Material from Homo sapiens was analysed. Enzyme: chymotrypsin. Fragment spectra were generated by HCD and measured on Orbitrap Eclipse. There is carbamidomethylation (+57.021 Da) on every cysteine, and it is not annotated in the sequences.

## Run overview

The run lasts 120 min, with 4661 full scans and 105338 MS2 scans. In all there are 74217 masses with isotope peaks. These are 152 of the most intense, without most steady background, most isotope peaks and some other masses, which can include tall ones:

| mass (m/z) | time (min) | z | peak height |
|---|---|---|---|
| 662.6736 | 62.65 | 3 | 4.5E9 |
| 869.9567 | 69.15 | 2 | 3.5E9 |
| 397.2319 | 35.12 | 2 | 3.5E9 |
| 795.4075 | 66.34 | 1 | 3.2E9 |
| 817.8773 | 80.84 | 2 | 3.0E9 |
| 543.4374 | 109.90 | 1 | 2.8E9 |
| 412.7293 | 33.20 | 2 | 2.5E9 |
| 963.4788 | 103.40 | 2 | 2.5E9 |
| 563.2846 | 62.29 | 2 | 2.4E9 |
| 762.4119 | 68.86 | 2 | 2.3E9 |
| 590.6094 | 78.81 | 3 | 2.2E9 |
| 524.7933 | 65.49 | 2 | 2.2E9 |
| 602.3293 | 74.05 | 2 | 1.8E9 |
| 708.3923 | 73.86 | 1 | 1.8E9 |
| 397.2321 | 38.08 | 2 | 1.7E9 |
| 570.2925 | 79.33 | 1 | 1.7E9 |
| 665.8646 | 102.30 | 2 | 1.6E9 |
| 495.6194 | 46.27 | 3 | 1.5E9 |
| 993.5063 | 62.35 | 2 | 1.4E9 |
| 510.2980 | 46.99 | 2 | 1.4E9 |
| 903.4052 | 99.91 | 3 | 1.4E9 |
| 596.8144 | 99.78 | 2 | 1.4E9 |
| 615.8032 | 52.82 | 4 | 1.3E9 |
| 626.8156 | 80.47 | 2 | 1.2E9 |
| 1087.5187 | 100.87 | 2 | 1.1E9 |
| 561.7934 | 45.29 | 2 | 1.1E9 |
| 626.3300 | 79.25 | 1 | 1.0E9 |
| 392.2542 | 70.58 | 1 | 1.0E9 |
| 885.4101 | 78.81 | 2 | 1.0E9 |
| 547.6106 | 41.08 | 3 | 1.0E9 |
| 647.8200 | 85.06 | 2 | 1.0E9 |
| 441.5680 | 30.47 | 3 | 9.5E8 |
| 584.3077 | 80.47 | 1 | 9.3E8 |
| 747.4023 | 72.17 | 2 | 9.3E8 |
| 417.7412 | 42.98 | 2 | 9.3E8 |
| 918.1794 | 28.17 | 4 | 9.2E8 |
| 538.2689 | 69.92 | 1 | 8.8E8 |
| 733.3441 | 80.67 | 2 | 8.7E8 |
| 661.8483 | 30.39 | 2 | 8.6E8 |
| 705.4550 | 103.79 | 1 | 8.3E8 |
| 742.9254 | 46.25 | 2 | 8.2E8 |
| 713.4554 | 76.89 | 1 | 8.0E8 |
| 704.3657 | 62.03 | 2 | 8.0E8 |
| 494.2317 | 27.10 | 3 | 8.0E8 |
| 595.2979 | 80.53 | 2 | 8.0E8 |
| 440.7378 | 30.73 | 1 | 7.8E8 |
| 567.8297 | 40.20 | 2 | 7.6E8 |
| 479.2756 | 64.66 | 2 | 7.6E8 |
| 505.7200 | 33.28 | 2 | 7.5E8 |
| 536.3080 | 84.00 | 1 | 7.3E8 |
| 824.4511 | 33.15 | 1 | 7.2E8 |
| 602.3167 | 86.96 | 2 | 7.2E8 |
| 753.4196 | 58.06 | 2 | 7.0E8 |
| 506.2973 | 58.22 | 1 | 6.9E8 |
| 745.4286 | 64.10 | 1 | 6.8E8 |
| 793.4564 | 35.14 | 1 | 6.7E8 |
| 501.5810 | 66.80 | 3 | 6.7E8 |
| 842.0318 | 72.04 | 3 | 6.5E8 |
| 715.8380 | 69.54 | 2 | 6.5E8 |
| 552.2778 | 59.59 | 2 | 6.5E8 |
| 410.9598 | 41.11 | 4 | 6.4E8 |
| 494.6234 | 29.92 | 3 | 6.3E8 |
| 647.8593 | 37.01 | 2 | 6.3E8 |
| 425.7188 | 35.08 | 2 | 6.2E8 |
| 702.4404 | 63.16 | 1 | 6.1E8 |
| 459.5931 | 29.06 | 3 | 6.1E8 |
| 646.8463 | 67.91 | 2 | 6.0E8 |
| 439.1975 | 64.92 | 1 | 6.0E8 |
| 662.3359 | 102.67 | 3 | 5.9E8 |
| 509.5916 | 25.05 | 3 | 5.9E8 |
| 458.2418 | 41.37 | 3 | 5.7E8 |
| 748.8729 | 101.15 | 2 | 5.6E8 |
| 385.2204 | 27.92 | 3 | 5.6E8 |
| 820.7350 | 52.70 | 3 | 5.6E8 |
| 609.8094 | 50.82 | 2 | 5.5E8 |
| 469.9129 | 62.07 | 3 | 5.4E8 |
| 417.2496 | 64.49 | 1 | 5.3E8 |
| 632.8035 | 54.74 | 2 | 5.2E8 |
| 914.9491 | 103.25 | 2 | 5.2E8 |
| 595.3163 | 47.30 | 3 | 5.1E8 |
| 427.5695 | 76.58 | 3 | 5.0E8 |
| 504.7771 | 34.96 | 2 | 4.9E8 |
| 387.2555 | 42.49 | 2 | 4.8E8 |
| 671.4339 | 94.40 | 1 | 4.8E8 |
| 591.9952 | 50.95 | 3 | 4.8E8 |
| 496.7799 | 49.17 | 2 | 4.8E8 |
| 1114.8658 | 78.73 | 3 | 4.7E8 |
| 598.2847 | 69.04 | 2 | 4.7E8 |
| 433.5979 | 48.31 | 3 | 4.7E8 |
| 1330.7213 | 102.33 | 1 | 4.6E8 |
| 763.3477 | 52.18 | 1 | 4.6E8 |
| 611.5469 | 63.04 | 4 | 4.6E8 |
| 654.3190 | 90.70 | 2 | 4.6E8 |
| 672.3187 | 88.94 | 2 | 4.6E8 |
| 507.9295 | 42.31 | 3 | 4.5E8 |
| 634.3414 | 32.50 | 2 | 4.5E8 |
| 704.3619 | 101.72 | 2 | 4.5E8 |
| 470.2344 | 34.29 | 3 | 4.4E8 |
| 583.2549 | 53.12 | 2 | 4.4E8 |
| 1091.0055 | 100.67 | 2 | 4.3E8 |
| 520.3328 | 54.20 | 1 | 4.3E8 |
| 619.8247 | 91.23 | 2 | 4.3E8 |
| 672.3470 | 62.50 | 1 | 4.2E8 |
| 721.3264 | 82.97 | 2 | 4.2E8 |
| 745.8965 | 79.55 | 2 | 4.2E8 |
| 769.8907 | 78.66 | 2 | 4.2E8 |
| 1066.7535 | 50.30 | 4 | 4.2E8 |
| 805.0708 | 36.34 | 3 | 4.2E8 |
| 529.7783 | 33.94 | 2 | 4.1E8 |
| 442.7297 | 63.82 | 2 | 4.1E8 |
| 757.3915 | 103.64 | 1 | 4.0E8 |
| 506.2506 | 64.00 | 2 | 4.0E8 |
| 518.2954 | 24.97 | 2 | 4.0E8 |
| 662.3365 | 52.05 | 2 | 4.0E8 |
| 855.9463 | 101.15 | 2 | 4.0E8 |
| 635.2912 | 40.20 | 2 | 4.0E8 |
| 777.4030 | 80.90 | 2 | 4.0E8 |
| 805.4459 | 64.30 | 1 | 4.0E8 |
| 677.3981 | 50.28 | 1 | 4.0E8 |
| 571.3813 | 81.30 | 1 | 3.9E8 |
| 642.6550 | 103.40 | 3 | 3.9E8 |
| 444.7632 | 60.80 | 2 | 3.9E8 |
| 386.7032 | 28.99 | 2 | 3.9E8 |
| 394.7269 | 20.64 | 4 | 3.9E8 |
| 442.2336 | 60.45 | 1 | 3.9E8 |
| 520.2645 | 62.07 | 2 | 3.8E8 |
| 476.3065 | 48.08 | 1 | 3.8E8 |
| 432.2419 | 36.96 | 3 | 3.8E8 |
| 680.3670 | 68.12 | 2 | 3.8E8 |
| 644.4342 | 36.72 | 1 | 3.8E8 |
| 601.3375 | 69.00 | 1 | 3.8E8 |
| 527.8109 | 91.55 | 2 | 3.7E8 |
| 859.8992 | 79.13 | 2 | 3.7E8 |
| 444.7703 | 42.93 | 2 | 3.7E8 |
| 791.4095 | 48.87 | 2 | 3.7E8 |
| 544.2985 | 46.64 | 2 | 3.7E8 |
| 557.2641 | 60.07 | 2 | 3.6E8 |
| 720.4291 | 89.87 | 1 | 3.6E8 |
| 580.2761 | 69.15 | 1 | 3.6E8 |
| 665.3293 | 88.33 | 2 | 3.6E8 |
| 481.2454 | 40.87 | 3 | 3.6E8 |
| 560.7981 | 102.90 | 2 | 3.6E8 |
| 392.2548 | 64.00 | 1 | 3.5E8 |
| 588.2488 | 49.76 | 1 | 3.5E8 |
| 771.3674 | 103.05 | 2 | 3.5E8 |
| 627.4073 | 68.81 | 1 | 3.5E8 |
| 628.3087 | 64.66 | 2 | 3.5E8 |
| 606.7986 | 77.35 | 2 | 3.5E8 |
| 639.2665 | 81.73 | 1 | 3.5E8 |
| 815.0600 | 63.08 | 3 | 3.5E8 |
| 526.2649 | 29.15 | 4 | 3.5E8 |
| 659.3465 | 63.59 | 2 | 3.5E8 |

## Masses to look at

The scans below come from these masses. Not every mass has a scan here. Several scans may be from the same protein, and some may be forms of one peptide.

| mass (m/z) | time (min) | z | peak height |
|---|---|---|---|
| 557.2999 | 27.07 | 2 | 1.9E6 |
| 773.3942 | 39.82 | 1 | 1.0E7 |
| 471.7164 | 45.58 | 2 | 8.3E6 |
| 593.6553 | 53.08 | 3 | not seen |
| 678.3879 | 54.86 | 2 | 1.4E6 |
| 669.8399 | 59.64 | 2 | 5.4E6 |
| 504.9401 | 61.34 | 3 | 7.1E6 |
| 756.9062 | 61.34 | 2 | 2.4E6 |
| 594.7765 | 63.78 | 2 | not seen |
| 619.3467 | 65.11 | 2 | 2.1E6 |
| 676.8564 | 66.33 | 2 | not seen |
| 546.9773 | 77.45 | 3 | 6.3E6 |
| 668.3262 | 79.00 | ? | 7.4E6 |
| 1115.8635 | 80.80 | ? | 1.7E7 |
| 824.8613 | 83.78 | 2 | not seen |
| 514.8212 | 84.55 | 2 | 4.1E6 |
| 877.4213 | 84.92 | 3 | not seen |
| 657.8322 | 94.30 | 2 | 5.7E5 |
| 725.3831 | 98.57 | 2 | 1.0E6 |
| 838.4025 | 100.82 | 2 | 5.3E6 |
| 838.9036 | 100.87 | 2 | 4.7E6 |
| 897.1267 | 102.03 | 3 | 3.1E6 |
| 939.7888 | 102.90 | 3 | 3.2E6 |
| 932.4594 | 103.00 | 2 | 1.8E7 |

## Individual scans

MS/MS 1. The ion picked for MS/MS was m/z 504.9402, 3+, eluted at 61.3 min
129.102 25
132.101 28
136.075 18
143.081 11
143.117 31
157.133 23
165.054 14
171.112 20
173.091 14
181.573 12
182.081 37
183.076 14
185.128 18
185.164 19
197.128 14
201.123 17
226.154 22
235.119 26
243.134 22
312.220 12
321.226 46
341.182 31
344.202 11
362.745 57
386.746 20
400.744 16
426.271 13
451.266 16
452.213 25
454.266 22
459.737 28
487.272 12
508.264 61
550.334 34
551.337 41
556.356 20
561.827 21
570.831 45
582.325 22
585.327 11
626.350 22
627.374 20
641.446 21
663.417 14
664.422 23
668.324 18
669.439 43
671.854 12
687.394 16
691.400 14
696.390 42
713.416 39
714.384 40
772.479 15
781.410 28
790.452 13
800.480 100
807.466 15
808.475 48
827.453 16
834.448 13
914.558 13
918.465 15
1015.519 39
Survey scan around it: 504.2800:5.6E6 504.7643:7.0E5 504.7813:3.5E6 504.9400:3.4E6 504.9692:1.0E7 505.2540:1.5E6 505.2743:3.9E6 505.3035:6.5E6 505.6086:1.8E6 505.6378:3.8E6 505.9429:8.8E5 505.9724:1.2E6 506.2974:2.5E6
Annotation: 182.08 (y1+ +Y); 668.32 (y6+); 781.41 (y7+ +I); 918.47 (y8+ +H); 459.74 (y8++); 1015.52 (y9+ +P); 508.26 (y9++); 671.85 (y12++ +IVD); 171.11 (b2+ +VA); 143.12 (a2+); 136.08 (Imm-Y)
ID: VAIVDPHIKVDSGY
Confidence: probable, 90%

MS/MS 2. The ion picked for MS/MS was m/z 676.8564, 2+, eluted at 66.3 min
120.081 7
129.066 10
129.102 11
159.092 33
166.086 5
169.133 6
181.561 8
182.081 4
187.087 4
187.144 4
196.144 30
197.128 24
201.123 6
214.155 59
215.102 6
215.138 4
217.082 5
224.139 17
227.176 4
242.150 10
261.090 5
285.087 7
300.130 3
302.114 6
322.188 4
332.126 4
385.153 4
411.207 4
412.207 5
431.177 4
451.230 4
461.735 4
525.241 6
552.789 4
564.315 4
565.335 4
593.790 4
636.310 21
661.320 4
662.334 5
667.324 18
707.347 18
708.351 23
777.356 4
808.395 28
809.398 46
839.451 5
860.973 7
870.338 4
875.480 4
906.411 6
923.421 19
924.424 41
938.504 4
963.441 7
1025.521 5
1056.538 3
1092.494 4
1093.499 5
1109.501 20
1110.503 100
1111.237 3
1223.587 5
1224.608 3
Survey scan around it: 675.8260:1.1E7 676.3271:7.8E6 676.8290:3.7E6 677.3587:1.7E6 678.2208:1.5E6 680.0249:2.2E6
Annotation: 166.09 (y1+ +F); 565.34 (y5+); 938.50 (y9+); 1025.52 (y10+ +S); 215.10 (b2+ +VD); 1056.54 (b11-H2O+); 120.08 (Imm-F)
ID: VDISSNTAGKTLF
Confidence: probable, 90%
Probable second peptide in the scan: QIWDTAGQERF/2 at m/z 675.83, with 242.15 (b2+); 322.19 (y2+); 451.23 (y3+); 636.31 (y5+); 707.35 (y6+); 808.40 (y7+); 923.42 (y8+); 1109.50 (y9+)

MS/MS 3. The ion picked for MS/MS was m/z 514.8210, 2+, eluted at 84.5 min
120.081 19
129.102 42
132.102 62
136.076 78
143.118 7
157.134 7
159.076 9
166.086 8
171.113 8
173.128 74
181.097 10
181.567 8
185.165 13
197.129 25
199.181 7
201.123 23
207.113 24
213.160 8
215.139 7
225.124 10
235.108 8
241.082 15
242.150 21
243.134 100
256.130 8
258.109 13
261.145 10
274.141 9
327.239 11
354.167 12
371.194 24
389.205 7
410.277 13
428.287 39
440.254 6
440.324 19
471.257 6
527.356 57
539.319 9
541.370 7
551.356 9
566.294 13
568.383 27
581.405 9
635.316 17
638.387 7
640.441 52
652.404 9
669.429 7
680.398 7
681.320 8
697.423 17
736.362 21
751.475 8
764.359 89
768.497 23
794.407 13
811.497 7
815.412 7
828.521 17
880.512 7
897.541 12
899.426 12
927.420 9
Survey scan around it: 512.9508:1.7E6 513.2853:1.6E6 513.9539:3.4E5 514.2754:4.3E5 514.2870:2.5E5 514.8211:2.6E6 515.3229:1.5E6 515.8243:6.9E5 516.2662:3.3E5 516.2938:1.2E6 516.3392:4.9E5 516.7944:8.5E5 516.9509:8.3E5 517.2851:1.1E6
Annotation: 132.10 (y1+ +L); 261.15 (y2+ +E); 389.21 (y3+ +Q); 828.52 (y7+); 201.12 (b2+ +SI); 428.29 (b4+ +KV); 527.36 (b5+ +V); 640.44 (b6+ +L); 768.50 (b7+ +Q); 897.54 (b8+ +E); 243.13 (y2-H2O+); 371.19 (y3-H2O+); 811.50 (y7-NH3+); 410.28 (b4-H2O+); 751.48 (b7-NH3+); 880.51 (b8-NH3+); 173.13 (a2+); 185.17 (int. VL-CO); 213.16 (int. VL); 242.15 (int. LQ); 258.11 (int. QE); 327.24 (int. KVV); 440.32 (int. IKVV)
ID: SIKVVLQEL
Confidence: secure, 99%

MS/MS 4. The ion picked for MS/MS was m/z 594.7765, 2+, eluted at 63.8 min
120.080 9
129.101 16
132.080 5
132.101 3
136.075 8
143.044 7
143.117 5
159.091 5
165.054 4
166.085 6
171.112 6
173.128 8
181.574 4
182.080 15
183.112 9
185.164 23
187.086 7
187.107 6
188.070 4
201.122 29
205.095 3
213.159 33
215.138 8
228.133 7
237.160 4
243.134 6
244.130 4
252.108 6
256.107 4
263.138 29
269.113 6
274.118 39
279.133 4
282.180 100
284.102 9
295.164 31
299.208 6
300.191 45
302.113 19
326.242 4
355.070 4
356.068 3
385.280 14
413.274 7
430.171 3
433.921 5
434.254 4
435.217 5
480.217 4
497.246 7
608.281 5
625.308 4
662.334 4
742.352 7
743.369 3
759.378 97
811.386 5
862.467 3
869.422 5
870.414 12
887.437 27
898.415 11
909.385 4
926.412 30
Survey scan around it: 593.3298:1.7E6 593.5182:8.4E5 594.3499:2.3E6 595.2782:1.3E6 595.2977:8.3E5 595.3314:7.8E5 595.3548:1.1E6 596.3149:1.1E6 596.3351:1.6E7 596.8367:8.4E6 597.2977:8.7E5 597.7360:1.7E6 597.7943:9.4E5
Annotation: 166.09 (y1+ +F); 263.14 (y2+ +P); 759.38 (y6+); 887.44 (y7+ +Q); 302.11 (b2+ +DW); 430.17 (b3+ +Q); 926.41 (b7+); 742.35 (y6-NH3+); 869.42 (y7-H2O+); 870.41 (y7-NH3+); 435.22 (y7-H2O++); 284.10 (b2-H2O+); 909.39 (b7-NH3+); 274.12 (a2+); 898.42 (a7+); 497.25 (int. PREN); 120.08 (Imm-F); 159.09 (Imm-W)
ID: DWQPRENPF
Confidence: secure, 99%

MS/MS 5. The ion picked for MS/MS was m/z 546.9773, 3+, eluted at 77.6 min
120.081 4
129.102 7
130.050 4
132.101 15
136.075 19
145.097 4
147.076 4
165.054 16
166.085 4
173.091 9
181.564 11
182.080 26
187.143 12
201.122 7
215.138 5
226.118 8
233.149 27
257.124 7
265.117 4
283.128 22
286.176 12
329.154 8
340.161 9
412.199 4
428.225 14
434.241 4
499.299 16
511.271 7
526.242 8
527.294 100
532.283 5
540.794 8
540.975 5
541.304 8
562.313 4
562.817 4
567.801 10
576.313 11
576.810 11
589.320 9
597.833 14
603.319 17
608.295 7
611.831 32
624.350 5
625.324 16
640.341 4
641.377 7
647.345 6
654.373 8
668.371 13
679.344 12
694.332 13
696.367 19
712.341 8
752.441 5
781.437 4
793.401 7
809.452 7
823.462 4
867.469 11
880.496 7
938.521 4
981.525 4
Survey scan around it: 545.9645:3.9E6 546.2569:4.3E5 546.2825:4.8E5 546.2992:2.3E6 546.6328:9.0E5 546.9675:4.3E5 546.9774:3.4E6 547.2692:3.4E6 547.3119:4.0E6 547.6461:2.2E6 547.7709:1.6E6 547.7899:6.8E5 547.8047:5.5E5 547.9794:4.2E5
Annotation: none made
ID: unassigned

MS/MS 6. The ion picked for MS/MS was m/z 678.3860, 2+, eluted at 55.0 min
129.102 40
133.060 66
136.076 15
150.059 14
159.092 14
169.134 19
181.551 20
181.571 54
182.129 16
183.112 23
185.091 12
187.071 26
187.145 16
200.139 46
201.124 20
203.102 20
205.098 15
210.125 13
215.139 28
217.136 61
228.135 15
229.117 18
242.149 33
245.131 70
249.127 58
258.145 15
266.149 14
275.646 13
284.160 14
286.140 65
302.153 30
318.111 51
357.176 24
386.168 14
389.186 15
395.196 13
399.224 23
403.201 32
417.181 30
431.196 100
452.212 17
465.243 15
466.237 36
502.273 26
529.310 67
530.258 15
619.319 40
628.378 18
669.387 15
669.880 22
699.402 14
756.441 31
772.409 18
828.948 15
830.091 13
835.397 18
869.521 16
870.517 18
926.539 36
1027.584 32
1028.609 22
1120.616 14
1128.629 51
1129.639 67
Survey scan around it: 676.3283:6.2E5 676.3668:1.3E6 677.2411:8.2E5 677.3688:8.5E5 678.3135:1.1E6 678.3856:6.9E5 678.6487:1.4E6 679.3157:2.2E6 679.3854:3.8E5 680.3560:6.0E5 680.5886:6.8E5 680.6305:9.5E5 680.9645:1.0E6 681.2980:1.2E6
Annotation: 529.31 (y5+); 628.38 (y6+ +V); 756.44 (y7+ +Q); 869.52 (y8+ +L); 926.54 (y9+ +G); 1027.58 (y10+ +T); 1128.63 (y11+ +T); 228.14 (b2+ +QV); 210.13 (b2-H2O+); 200.14 (a2+); 669.39 (precursor-H2O++); 669.88 (precursor-NH3++); 870.52 (y8+ isotope); 1129.64 (y11+ isotope)
ID: QVTTGLQVPSAVR
Confidence: secure, 99%

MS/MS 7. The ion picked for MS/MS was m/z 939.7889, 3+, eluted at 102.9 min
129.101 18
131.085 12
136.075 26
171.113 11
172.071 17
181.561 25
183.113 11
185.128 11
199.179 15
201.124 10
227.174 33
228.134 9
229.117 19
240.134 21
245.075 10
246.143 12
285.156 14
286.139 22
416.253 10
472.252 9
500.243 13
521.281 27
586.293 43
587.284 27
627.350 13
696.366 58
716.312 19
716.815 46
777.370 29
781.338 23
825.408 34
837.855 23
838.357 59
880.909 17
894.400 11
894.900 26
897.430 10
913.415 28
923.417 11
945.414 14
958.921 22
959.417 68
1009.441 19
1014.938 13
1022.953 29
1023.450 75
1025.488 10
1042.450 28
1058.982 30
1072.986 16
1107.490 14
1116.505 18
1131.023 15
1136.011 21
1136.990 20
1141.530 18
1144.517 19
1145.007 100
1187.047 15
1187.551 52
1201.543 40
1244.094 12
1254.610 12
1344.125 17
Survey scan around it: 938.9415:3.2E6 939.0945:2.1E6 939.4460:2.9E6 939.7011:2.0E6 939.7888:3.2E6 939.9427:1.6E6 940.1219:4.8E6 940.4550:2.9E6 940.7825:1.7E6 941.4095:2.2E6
Annotation: none made
ID: none found

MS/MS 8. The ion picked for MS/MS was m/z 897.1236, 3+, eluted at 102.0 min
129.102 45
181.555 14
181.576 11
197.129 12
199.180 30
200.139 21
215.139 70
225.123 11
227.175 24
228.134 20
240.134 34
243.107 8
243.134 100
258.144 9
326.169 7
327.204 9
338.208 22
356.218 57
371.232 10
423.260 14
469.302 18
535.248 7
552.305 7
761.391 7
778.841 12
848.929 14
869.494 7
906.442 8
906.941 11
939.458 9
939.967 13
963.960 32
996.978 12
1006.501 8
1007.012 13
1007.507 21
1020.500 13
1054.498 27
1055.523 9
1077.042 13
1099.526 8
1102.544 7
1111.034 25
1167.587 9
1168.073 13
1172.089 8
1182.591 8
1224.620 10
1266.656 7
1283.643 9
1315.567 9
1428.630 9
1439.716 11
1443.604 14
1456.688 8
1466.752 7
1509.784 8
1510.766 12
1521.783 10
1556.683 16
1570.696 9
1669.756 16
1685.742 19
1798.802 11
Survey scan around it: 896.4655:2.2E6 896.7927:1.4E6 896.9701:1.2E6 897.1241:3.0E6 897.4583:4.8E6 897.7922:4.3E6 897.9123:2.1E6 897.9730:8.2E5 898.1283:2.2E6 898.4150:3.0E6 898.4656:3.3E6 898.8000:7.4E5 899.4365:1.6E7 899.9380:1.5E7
Annotation: 423.26 (y3+ +KIY); 552.31 (y4+ +E); 1521.78 (y13+); 761.39 (y13++); 939.46 (y17++); 996.98 (y18++ +D); 1054.50 (y19++ +D); 1111.03 (y20++ +I); 1167.59 (y21++ +I); 243.13 (b2+ +EI); 356.22 (b3+ +I); 469.30 (b4+ +I); 848.93 (b16++); 225.12 (b2-H2O+); 338.21 (b3-H2O+); 939.97 (b18-H2O++); 215.14 (a2+); 199.18 (int. II-CO); 227.18 (int. II); 240.13 (int. EK-H2O); 258.14 (int. EK); 371.23 (int. LEK)
ID: EIIIIDDGSPDGTRDVAEQLEKIY
Confidence: probable, 90%

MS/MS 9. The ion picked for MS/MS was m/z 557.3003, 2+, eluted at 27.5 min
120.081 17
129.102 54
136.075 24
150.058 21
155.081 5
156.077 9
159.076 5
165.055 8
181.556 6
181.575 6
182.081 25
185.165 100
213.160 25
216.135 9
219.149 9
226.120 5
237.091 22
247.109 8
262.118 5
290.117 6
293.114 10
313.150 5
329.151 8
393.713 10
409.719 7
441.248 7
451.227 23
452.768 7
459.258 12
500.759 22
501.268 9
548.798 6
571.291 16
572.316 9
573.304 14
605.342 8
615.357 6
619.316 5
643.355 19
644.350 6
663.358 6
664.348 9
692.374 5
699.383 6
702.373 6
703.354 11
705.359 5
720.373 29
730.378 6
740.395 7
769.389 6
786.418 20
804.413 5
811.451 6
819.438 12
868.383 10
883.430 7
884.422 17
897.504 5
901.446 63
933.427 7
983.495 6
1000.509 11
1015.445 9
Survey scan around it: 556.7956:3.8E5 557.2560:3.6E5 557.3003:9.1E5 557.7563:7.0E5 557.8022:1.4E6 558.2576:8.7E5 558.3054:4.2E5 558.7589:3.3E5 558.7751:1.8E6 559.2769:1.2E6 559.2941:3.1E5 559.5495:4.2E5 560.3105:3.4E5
Annotation: 182.08 (y1+ +Y); 329.15 (y2+ +F); 571.29 (y4+ +KN); 699.38 (y5+ +K); 786.42 (y6+ +S); 393.71 (y6++); 901.45 (y7+ +D); 451.23 (y7++); 1000.51 (y8+ +V); 500.76 (y8++); 213.16 (b2+ +LV); 769.39 (y6-NH3+); 883.43 (y7-H2O+); 884.42 (y7-NH3+); 983.50 (y8-NH3+); 185.17 (a2+); 548.80 (precursor-NH3++); 216.14 (int. SK); 262.12 (int. NF); 459.26 (int. DSKK); 120.08 (Imm-F); 136.08 (Imm-Y)
ID: LVDSKKNFY
Confidence: secure, 99%

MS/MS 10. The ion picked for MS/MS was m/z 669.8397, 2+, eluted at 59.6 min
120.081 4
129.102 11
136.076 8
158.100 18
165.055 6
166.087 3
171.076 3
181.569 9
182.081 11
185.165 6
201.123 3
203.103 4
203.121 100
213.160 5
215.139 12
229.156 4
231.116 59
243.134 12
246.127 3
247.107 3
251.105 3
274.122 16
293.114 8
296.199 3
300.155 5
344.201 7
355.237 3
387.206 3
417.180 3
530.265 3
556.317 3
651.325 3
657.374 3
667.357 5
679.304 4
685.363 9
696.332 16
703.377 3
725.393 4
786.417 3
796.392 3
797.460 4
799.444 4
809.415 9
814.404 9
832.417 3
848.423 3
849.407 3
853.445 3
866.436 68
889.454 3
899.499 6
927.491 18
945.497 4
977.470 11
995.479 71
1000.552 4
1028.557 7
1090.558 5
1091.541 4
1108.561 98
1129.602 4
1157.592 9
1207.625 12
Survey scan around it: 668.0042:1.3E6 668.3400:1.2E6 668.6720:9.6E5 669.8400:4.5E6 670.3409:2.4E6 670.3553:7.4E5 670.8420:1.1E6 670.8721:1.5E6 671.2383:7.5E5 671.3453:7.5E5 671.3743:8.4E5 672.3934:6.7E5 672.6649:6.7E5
Annotation: 182.08 (y1+ +Y); 696.33 (y5+); 809.42 (y6+ +I); 866.44 (y7+ +G); 995.48 (y8+ +E); 1108.56 (y9+ +I); 1207.63 (y10+ +V); 231.12 (b2+ +MV); 344.20 (b3+ +I); 530.27 (b5+ +EG); 799.44 (b7+ +IR); 1028.56 (b9+ +QT); 1157.59 (b10+ +E); 293.11 (y2-H2O+); 679.30 (y5-NH3+); 848.42 (y7-H2O+); 849.41 (y7-NH3+); 977.47 (y8-H2O+); 1090.56 (y9-H2O+); 1091.54 (y9-NH3+); 203.12 (a2+); 1129.60 (a10+); 185.17 (int. VI-CO); 213.16 (int. VI); 215.14 (int. IE-CO); 243.13 (int. IE); 300.16 (int. IEG); 136.08 (Imm-Y)
ID: MVIEGIRQTEY
Confidence: secure, 99%

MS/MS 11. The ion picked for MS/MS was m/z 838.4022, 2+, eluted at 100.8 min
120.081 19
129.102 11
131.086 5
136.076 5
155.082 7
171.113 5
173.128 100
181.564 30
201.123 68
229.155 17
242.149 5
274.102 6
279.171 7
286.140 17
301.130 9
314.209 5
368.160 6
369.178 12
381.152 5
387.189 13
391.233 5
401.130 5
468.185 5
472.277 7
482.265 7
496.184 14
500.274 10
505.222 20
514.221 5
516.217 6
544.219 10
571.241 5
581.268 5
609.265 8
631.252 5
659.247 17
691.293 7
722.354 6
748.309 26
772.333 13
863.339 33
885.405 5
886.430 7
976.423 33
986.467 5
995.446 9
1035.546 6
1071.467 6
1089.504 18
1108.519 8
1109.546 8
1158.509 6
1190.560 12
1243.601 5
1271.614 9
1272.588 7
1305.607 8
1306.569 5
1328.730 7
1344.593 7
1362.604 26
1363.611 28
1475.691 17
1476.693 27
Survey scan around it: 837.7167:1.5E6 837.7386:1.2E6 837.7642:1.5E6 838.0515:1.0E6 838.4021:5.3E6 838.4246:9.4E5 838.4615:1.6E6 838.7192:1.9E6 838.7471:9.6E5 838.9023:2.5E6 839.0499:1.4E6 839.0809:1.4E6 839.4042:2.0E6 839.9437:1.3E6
Annotation: 368.16 (y2+ +YW); 505.22 (y3+ +H); 691.29 (y5+ +GE); 748.31 (y6+ +G); 863.34 (y7+ +D); 976.42 (y8+ +I); 1089.50 (y9+ +L); 1190.56 (y10+ +T); 1362.60 (y12+ +GD); 1475.69 (y13+ +L); 201.12 (b2+ +TV); 314.21 (b3+ +L); 1344.59 (y12-H2O+); 173.13 (a2+); 171.11 (int. LG); 286.14 (int. LGD); 301.13 (int. HY); 381.15 (int. GGEH); 387.19 (int. LGDT); 136.08 (Imm-Y); 1363.61 (y12+ isotope); 1476.69 (y13+ isotope)
ID: TVLGDTLIDGGEHYW
Confidence: secure, 99%

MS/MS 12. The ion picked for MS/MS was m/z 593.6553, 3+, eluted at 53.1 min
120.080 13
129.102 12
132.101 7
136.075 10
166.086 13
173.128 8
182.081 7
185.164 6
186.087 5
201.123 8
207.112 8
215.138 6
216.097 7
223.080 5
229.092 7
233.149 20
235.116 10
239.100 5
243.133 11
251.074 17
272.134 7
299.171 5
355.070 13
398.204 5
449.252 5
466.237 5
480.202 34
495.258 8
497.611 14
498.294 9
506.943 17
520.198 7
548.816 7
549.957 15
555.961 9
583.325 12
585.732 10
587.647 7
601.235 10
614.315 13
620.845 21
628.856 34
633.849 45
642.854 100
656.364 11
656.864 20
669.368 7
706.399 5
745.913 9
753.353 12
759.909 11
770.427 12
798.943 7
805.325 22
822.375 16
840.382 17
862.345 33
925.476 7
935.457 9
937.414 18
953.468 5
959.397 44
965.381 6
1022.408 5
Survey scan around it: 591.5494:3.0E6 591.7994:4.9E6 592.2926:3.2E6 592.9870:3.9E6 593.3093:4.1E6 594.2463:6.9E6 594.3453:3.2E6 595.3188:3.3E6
Annotation: 132.10 (y1+ +L); 398.20 (y3+ +HE); 495.26 (y4+ +P); 272.13 (b2+ +RD); 498.29 (b8++); 548.82 (b9++ +T); 642.85 (b11++ +ST); 759.91 (b13++ +PH); 243.13 (y2-H2O+); 745.91 (y13-NH3++); 583.33 (b10-H2O++); 633.85 (b11-H2O++); 587.65 (precursor-H2O+++)
ID: RDNRIQLVTSTPHEL
Confidence: secure, 99%

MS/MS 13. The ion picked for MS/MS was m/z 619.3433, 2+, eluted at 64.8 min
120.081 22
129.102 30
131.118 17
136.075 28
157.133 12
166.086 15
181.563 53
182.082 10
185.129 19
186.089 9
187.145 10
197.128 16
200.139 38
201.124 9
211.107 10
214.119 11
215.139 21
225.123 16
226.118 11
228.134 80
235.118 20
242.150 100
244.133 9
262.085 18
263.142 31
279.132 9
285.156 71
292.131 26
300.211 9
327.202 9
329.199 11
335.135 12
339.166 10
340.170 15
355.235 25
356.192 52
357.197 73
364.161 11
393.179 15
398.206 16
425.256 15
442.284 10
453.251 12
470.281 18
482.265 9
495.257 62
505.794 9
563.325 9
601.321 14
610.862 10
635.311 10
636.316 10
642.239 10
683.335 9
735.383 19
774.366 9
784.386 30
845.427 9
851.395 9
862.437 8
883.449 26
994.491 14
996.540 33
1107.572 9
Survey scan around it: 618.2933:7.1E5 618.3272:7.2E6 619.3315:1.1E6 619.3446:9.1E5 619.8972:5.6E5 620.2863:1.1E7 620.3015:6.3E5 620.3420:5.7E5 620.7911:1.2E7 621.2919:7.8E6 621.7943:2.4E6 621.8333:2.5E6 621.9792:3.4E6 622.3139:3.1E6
Annotation: 398.21 (y3+ +HEL); 495.26 (y4+ +P); 683.34 (y6+ +ST); 784.39 (y7+ +T); 883.45 (y8+ +V); 996.54 (y9+ +L); 242.15 (b2+ +IQ); 355.24 (b3+ +L); 1107.57 (y10-NH3+); 225.12 (b2-NH3+); 364.16 (int. PHE)
ID: IQLVTSTPHEL
Confidence: secure, 99%

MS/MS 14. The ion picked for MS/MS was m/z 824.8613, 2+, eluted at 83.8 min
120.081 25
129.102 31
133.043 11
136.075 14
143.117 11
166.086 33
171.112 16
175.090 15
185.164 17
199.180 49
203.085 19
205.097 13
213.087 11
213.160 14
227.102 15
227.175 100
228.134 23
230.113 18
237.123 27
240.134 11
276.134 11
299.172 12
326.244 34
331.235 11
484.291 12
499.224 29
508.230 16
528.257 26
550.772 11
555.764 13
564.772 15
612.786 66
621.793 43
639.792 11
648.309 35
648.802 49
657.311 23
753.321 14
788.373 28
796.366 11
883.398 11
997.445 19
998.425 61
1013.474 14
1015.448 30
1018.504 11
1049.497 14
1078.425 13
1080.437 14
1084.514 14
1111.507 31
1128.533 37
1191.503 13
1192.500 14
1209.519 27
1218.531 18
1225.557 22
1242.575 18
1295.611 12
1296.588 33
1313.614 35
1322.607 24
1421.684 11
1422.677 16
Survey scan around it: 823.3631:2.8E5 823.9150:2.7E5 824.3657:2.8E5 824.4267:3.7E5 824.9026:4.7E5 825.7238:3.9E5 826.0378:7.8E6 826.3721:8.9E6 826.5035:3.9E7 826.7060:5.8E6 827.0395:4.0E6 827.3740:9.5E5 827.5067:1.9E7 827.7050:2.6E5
Annotation: 166.09 (y1+ +F); 788.37 (y6+); 203.09 (b2+ +AM); 528.26 (b5+ +IDP); 1218.53 (b11+); 276.13 (y2-H2O+); 175.09 (a2+); 120.08 (Imm-F); 136.08 (Imm-Y)
ID: AMIDPSMDPYPHQF
Confidence: favoured, 80%

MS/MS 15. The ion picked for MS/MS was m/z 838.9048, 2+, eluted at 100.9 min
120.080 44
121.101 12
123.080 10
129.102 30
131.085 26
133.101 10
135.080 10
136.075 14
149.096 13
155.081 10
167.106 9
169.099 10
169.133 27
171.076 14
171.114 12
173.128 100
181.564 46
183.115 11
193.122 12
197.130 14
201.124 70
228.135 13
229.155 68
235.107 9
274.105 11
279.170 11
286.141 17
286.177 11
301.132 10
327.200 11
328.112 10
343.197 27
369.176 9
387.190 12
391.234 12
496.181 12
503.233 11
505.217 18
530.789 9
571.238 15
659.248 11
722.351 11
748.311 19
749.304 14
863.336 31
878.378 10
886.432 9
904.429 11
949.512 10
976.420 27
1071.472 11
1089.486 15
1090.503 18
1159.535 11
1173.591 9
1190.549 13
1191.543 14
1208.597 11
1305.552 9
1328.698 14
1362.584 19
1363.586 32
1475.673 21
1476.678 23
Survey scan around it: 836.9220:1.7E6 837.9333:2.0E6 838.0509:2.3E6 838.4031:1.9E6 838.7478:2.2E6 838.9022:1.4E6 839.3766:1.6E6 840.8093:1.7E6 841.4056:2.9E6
Annotation: 505.22 (y3+ +HYW); 748.31 (y6+ +GGE); 863.34 (y7+ +D); 976.42 (y8+ +I); 1089.49 (y9+ +L); 1190.55 (y10+ +T); 1305.55 (y11+ +D); 1362.58 (y12+ +G); 1475.67 (y13+ +L); 201.12 (b2+ +TV); 1071.47 (y9-H2O+); 183.12 (b2-H2O+); 173.13 (a2+); 274.11 (int. GDT); 286.14 (int. LGD); 387.19 (int. LGDT); 136.08 (Imm-Y); 1191.54 (y10+ isotope); 1363.59 (y12+ isotope); 1476.68 (y13+ isotope)
ID: TVLGDTLIDGGEHYW at M+1
Confidence: secure, 99%

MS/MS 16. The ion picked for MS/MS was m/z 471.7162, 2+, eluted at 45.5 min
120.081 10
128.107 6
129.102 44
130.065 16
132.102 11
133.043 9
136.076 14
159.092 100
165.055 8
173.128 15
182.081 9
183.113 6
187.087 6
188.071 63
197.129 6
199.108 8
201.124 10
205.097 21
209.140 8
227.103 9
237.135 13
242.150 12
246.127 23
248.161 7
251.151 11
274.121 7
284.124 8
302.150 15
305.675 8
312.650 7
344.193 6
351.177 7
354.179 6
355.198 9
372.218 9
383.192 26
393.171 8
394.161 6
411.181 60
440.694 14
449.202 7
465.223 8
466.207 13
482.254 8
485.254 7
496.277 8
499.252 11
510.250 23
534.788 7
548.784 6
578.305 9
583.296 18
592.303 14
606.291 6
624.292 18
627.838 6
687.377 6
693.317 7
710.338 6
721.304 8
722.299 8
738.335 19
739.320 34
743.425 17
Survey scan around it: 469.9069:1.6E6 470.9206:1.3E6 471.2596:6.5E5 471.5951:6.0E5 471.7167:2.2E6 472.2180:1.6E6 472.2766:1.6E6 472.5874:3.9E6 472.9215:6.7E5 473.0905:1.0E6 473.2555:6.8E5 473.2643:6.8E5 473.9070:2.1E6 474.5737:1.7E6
Annotation: 205.10 (y1+ +W); 274.12 (b2+ +CL); 411.18 (b3+ +H); 510.25 (b4+ +V); 624.29 (b5+ +N); 312.65 (b5++); 738.34 (b6+ +N); 187.09 (y1-H2O+); 393.17 (b3-H2O+); 721.30 (b6-NH3+); 133.04 (a1+); 246.13 (a2+); 482.25 (a4+); 710.34 (a6+); 351.18 (int. HVN); 465.22 (int. HVNN); 159.09 (Imm-W)
ID: CLHVNNW
Confidence: uncertain, 50%
Runners-up: CIHVNNW (uncertain, 50%)

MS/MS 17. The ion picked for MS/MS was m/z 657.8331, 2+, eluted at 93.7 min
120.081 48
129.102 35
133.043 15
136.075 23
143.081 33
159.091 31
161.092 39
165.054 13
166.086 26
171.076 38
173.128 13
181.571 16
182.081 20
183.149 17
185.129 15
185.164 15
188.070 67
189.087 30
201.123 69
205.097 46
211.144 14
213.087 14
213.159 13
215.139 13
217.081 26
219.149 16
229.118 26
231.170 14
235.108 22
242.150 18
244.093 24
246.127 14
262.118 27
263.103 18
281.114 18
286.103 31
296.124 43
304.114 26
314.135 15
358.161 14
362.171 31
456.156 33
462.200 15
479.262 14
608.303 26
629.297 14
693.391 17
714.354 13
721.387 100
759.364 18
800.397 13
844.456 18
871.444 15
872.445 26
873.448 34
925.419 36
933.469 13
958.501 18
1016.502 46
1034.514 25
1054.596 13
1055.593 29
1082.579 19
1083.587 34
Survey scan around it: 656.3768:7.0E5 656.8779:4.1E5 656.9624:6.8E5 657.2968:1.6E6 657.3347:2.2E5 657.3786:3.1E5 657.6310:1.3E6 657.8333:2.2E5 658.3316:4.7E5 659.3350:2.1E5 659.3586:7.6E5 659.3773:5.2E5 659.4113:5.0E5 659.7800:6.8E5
Annotation: 182.08 (y1+ +Y); 479.26 (b4+); 608.30 (b5+ +E); 721.39 (b6+ +L); 933.47 (b8+ +PD); 1034.51 (b9+ +T); 1016.50 (b9-H2O+); 693.39 (a6+); 136.08 (Imm-Y)
ID: HLLDELPDTVY
Confidence: probable, 95%

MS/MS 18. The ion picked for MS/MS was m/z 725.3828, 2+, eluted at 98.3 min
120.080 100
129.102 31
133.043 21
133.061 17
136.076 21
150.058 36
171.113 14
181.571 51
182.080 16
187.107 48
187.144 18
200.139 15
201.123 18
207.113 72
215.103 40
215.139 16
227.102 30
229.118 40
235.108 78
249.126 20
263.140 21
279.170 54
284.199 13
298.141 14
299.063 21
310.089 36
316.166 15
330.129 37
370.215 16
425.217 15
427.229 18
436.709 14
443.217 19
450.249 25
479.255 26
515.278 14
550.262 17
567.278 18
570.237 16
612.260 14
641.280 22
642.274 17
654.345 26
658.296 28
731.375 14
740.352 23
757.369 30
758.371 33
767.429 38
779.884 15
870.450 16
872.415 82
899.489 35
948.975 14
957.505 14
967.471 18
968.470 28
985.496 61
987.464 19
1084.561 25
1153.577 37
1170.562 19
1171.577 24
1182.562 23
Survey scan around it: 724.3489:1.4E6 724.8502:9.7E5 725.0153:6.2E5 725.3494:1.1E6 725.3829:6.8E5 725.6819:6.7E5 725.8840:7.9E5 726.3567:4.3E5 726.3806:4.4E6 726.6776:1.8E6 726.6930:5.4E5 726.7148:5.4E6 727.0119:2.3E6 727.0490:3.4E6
Annotation: 279.17 (y2+ +FL); 515.28 (b5+); 872.42 (b9+); 436.71 (b9++); 985.50 (b10+ +I); 1084.56 (b11+ +V); 968.47 (b10-NH3+); 1153.58 (b12-H2O+); 957.51 (a10+); 120.08 (Imm-F)
ID: GESKLGGNEIVSFL
Confidence: probable, 90%

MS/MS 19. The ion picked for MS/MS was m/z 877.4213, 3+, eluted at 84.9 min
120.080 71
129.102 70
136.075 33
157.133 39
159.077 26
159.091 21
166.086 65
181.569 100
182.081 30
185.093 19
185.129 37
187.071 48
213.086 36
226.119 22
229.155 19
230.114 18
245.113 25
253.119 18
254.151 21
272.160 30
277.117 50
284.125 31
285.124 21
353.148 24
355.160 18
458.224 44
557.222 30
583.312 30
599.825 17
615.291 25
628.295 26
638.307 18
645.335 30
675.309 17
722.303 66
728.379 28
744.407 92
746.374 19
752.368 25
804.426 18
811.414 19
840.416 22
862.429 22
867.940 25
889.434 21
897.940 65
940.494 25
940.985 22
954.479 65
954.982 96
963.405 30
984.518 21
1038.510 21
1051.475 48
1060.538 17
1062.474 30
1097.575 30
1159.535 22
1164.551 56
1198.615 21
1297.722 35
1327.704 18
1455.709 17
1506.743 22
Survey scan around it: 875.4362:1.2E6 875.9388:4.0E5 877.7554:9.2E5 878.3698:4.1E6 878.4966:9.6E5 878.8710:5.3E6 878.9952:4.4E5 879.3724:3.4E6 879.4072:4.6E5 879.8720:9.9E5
Annotation: 166.09 (y1+ +F); 722.30 (y7+); 185.13 (b2+ +AL); 272.16 (b3+ +S); 645.34 (b7+); 744.41 (b8+ +V); 728.38 (b15++); 840.42 (b17++ +HS); 897.94 (b18++ +D); 954.48 (b19++ +L); 277.12 (y2-H2O+); 254.15 (b3-H2O+); 889.43 (b18-NH3++); 157.13 (a2+); 557.22 (int. PDGTGE); 583.31 (int. PVSEGL); 120.08 (Imm-F); 954.98 (b19++ isotope)
ID: ALSMGGKVPVSEGLEHSDLPDGTGEF at M+1
Confidence: probable, 90%

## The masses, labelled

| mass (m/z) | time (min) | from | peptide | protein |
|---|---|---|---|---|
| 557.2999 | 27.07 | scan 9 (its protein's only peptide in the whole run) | LVDSKKNFY | PCCA (rests on one peptide) |
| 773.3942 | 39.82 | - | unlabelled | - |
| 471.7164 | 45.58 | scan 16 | CLHVNNW (I or L uncertain) | FSD1 (or a close relative) |
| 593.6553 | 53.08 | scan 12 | RDNRIQLVTSTPHEL | CADM3 |
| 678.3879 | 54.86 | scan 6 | QVTTGLQVPSAVR | FSD1 |
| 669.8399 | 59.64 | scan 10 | MVIEGIRQTEY | FSD1 |
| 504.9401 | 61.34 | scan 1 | VAIVDPHIKVDSGY | GANAB |
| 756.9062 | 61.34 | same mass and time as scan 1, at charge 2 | VAIVDPHIKVDSGY | GANAB |
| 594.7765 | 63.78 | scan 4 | DWQPRENPF | TP53BP1 |
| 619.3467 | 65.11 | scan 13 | IQLVTSTPHEL | CADM3 |
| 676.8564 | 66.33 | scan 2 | VDISSNTAGKTLF | GANAB |
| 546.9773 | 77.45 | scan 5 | unlabelled | - |
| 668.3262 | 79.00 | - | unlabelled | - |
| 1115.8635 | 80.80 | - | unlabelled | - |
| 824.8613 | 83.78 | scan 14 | AMIDPSMDPYPHQF (uncertain) | HUWE1, if the peptide is right |
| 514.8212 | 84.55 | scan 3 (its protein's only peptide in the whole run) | SIKVVLQEL | UBE2V1 (or a close relative) (rests on one peptide) |
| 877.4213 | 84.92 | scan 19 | ALSMGGKVPVSEGLEHSDLPDGTGEF at M+1 | HUWE1 |
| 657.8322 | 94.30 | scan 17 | HLLDELPDTVY | HUWE1 |
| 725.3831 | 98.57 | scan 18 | GESKLGGNEIVSFL | DPM1 |
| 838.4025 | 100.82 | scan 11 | TVLGDTLIDGGEHYW | FSD1 |
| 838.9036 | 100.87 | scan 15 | TVLGDTLIDGGEHYW at M+1 | FSD1 |
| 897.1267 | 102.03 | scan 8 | EIIIIDDGSPDGTRDVAEQLEKIY | DPM1 |
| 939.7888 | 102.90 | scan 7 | unlabelled | - |
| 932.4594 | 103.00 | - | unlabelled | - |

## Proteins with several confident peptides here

- Scans 1 and 2: 2 peptides of Neutral alpha-glucosidase AB (GANAB, Q14697). These scans cover residues 323-335 and 464-477 of its 944 residues.
- Scans 6, 10, 11, 15 and 16: 4 peptides of Fibronectin type III and SPRY domain-containing protein 1 (FSD1, Q9BTV5). These scans cover residues 220-230, 344-358, 392-398 and 467-479 of its 496 residues. 1 of the peptides could also come from a close relative.
- Scans 8 and 18: 2 peptides of Dolichol-phosphate mannosyltransferase subunit 1 (DPM1, O60762). These scans cover residues 59-82 and 237-250 of its 260 residues.
- Scans 12 and 13: 2 peptides of Cell adhesion molecule 3 (CADM3, Q8N126). These scans cover residues 79-93 of its 398 residues.
- Scans 17 and 19: 2 peptides of E3 ubiquitin-protein ligase HUWE1 (HUWE1, Q7Z6Z7). These scans cover residues 1173-1198 and 1449-1459 of its 4374 residues. Scan 14 may belong here too.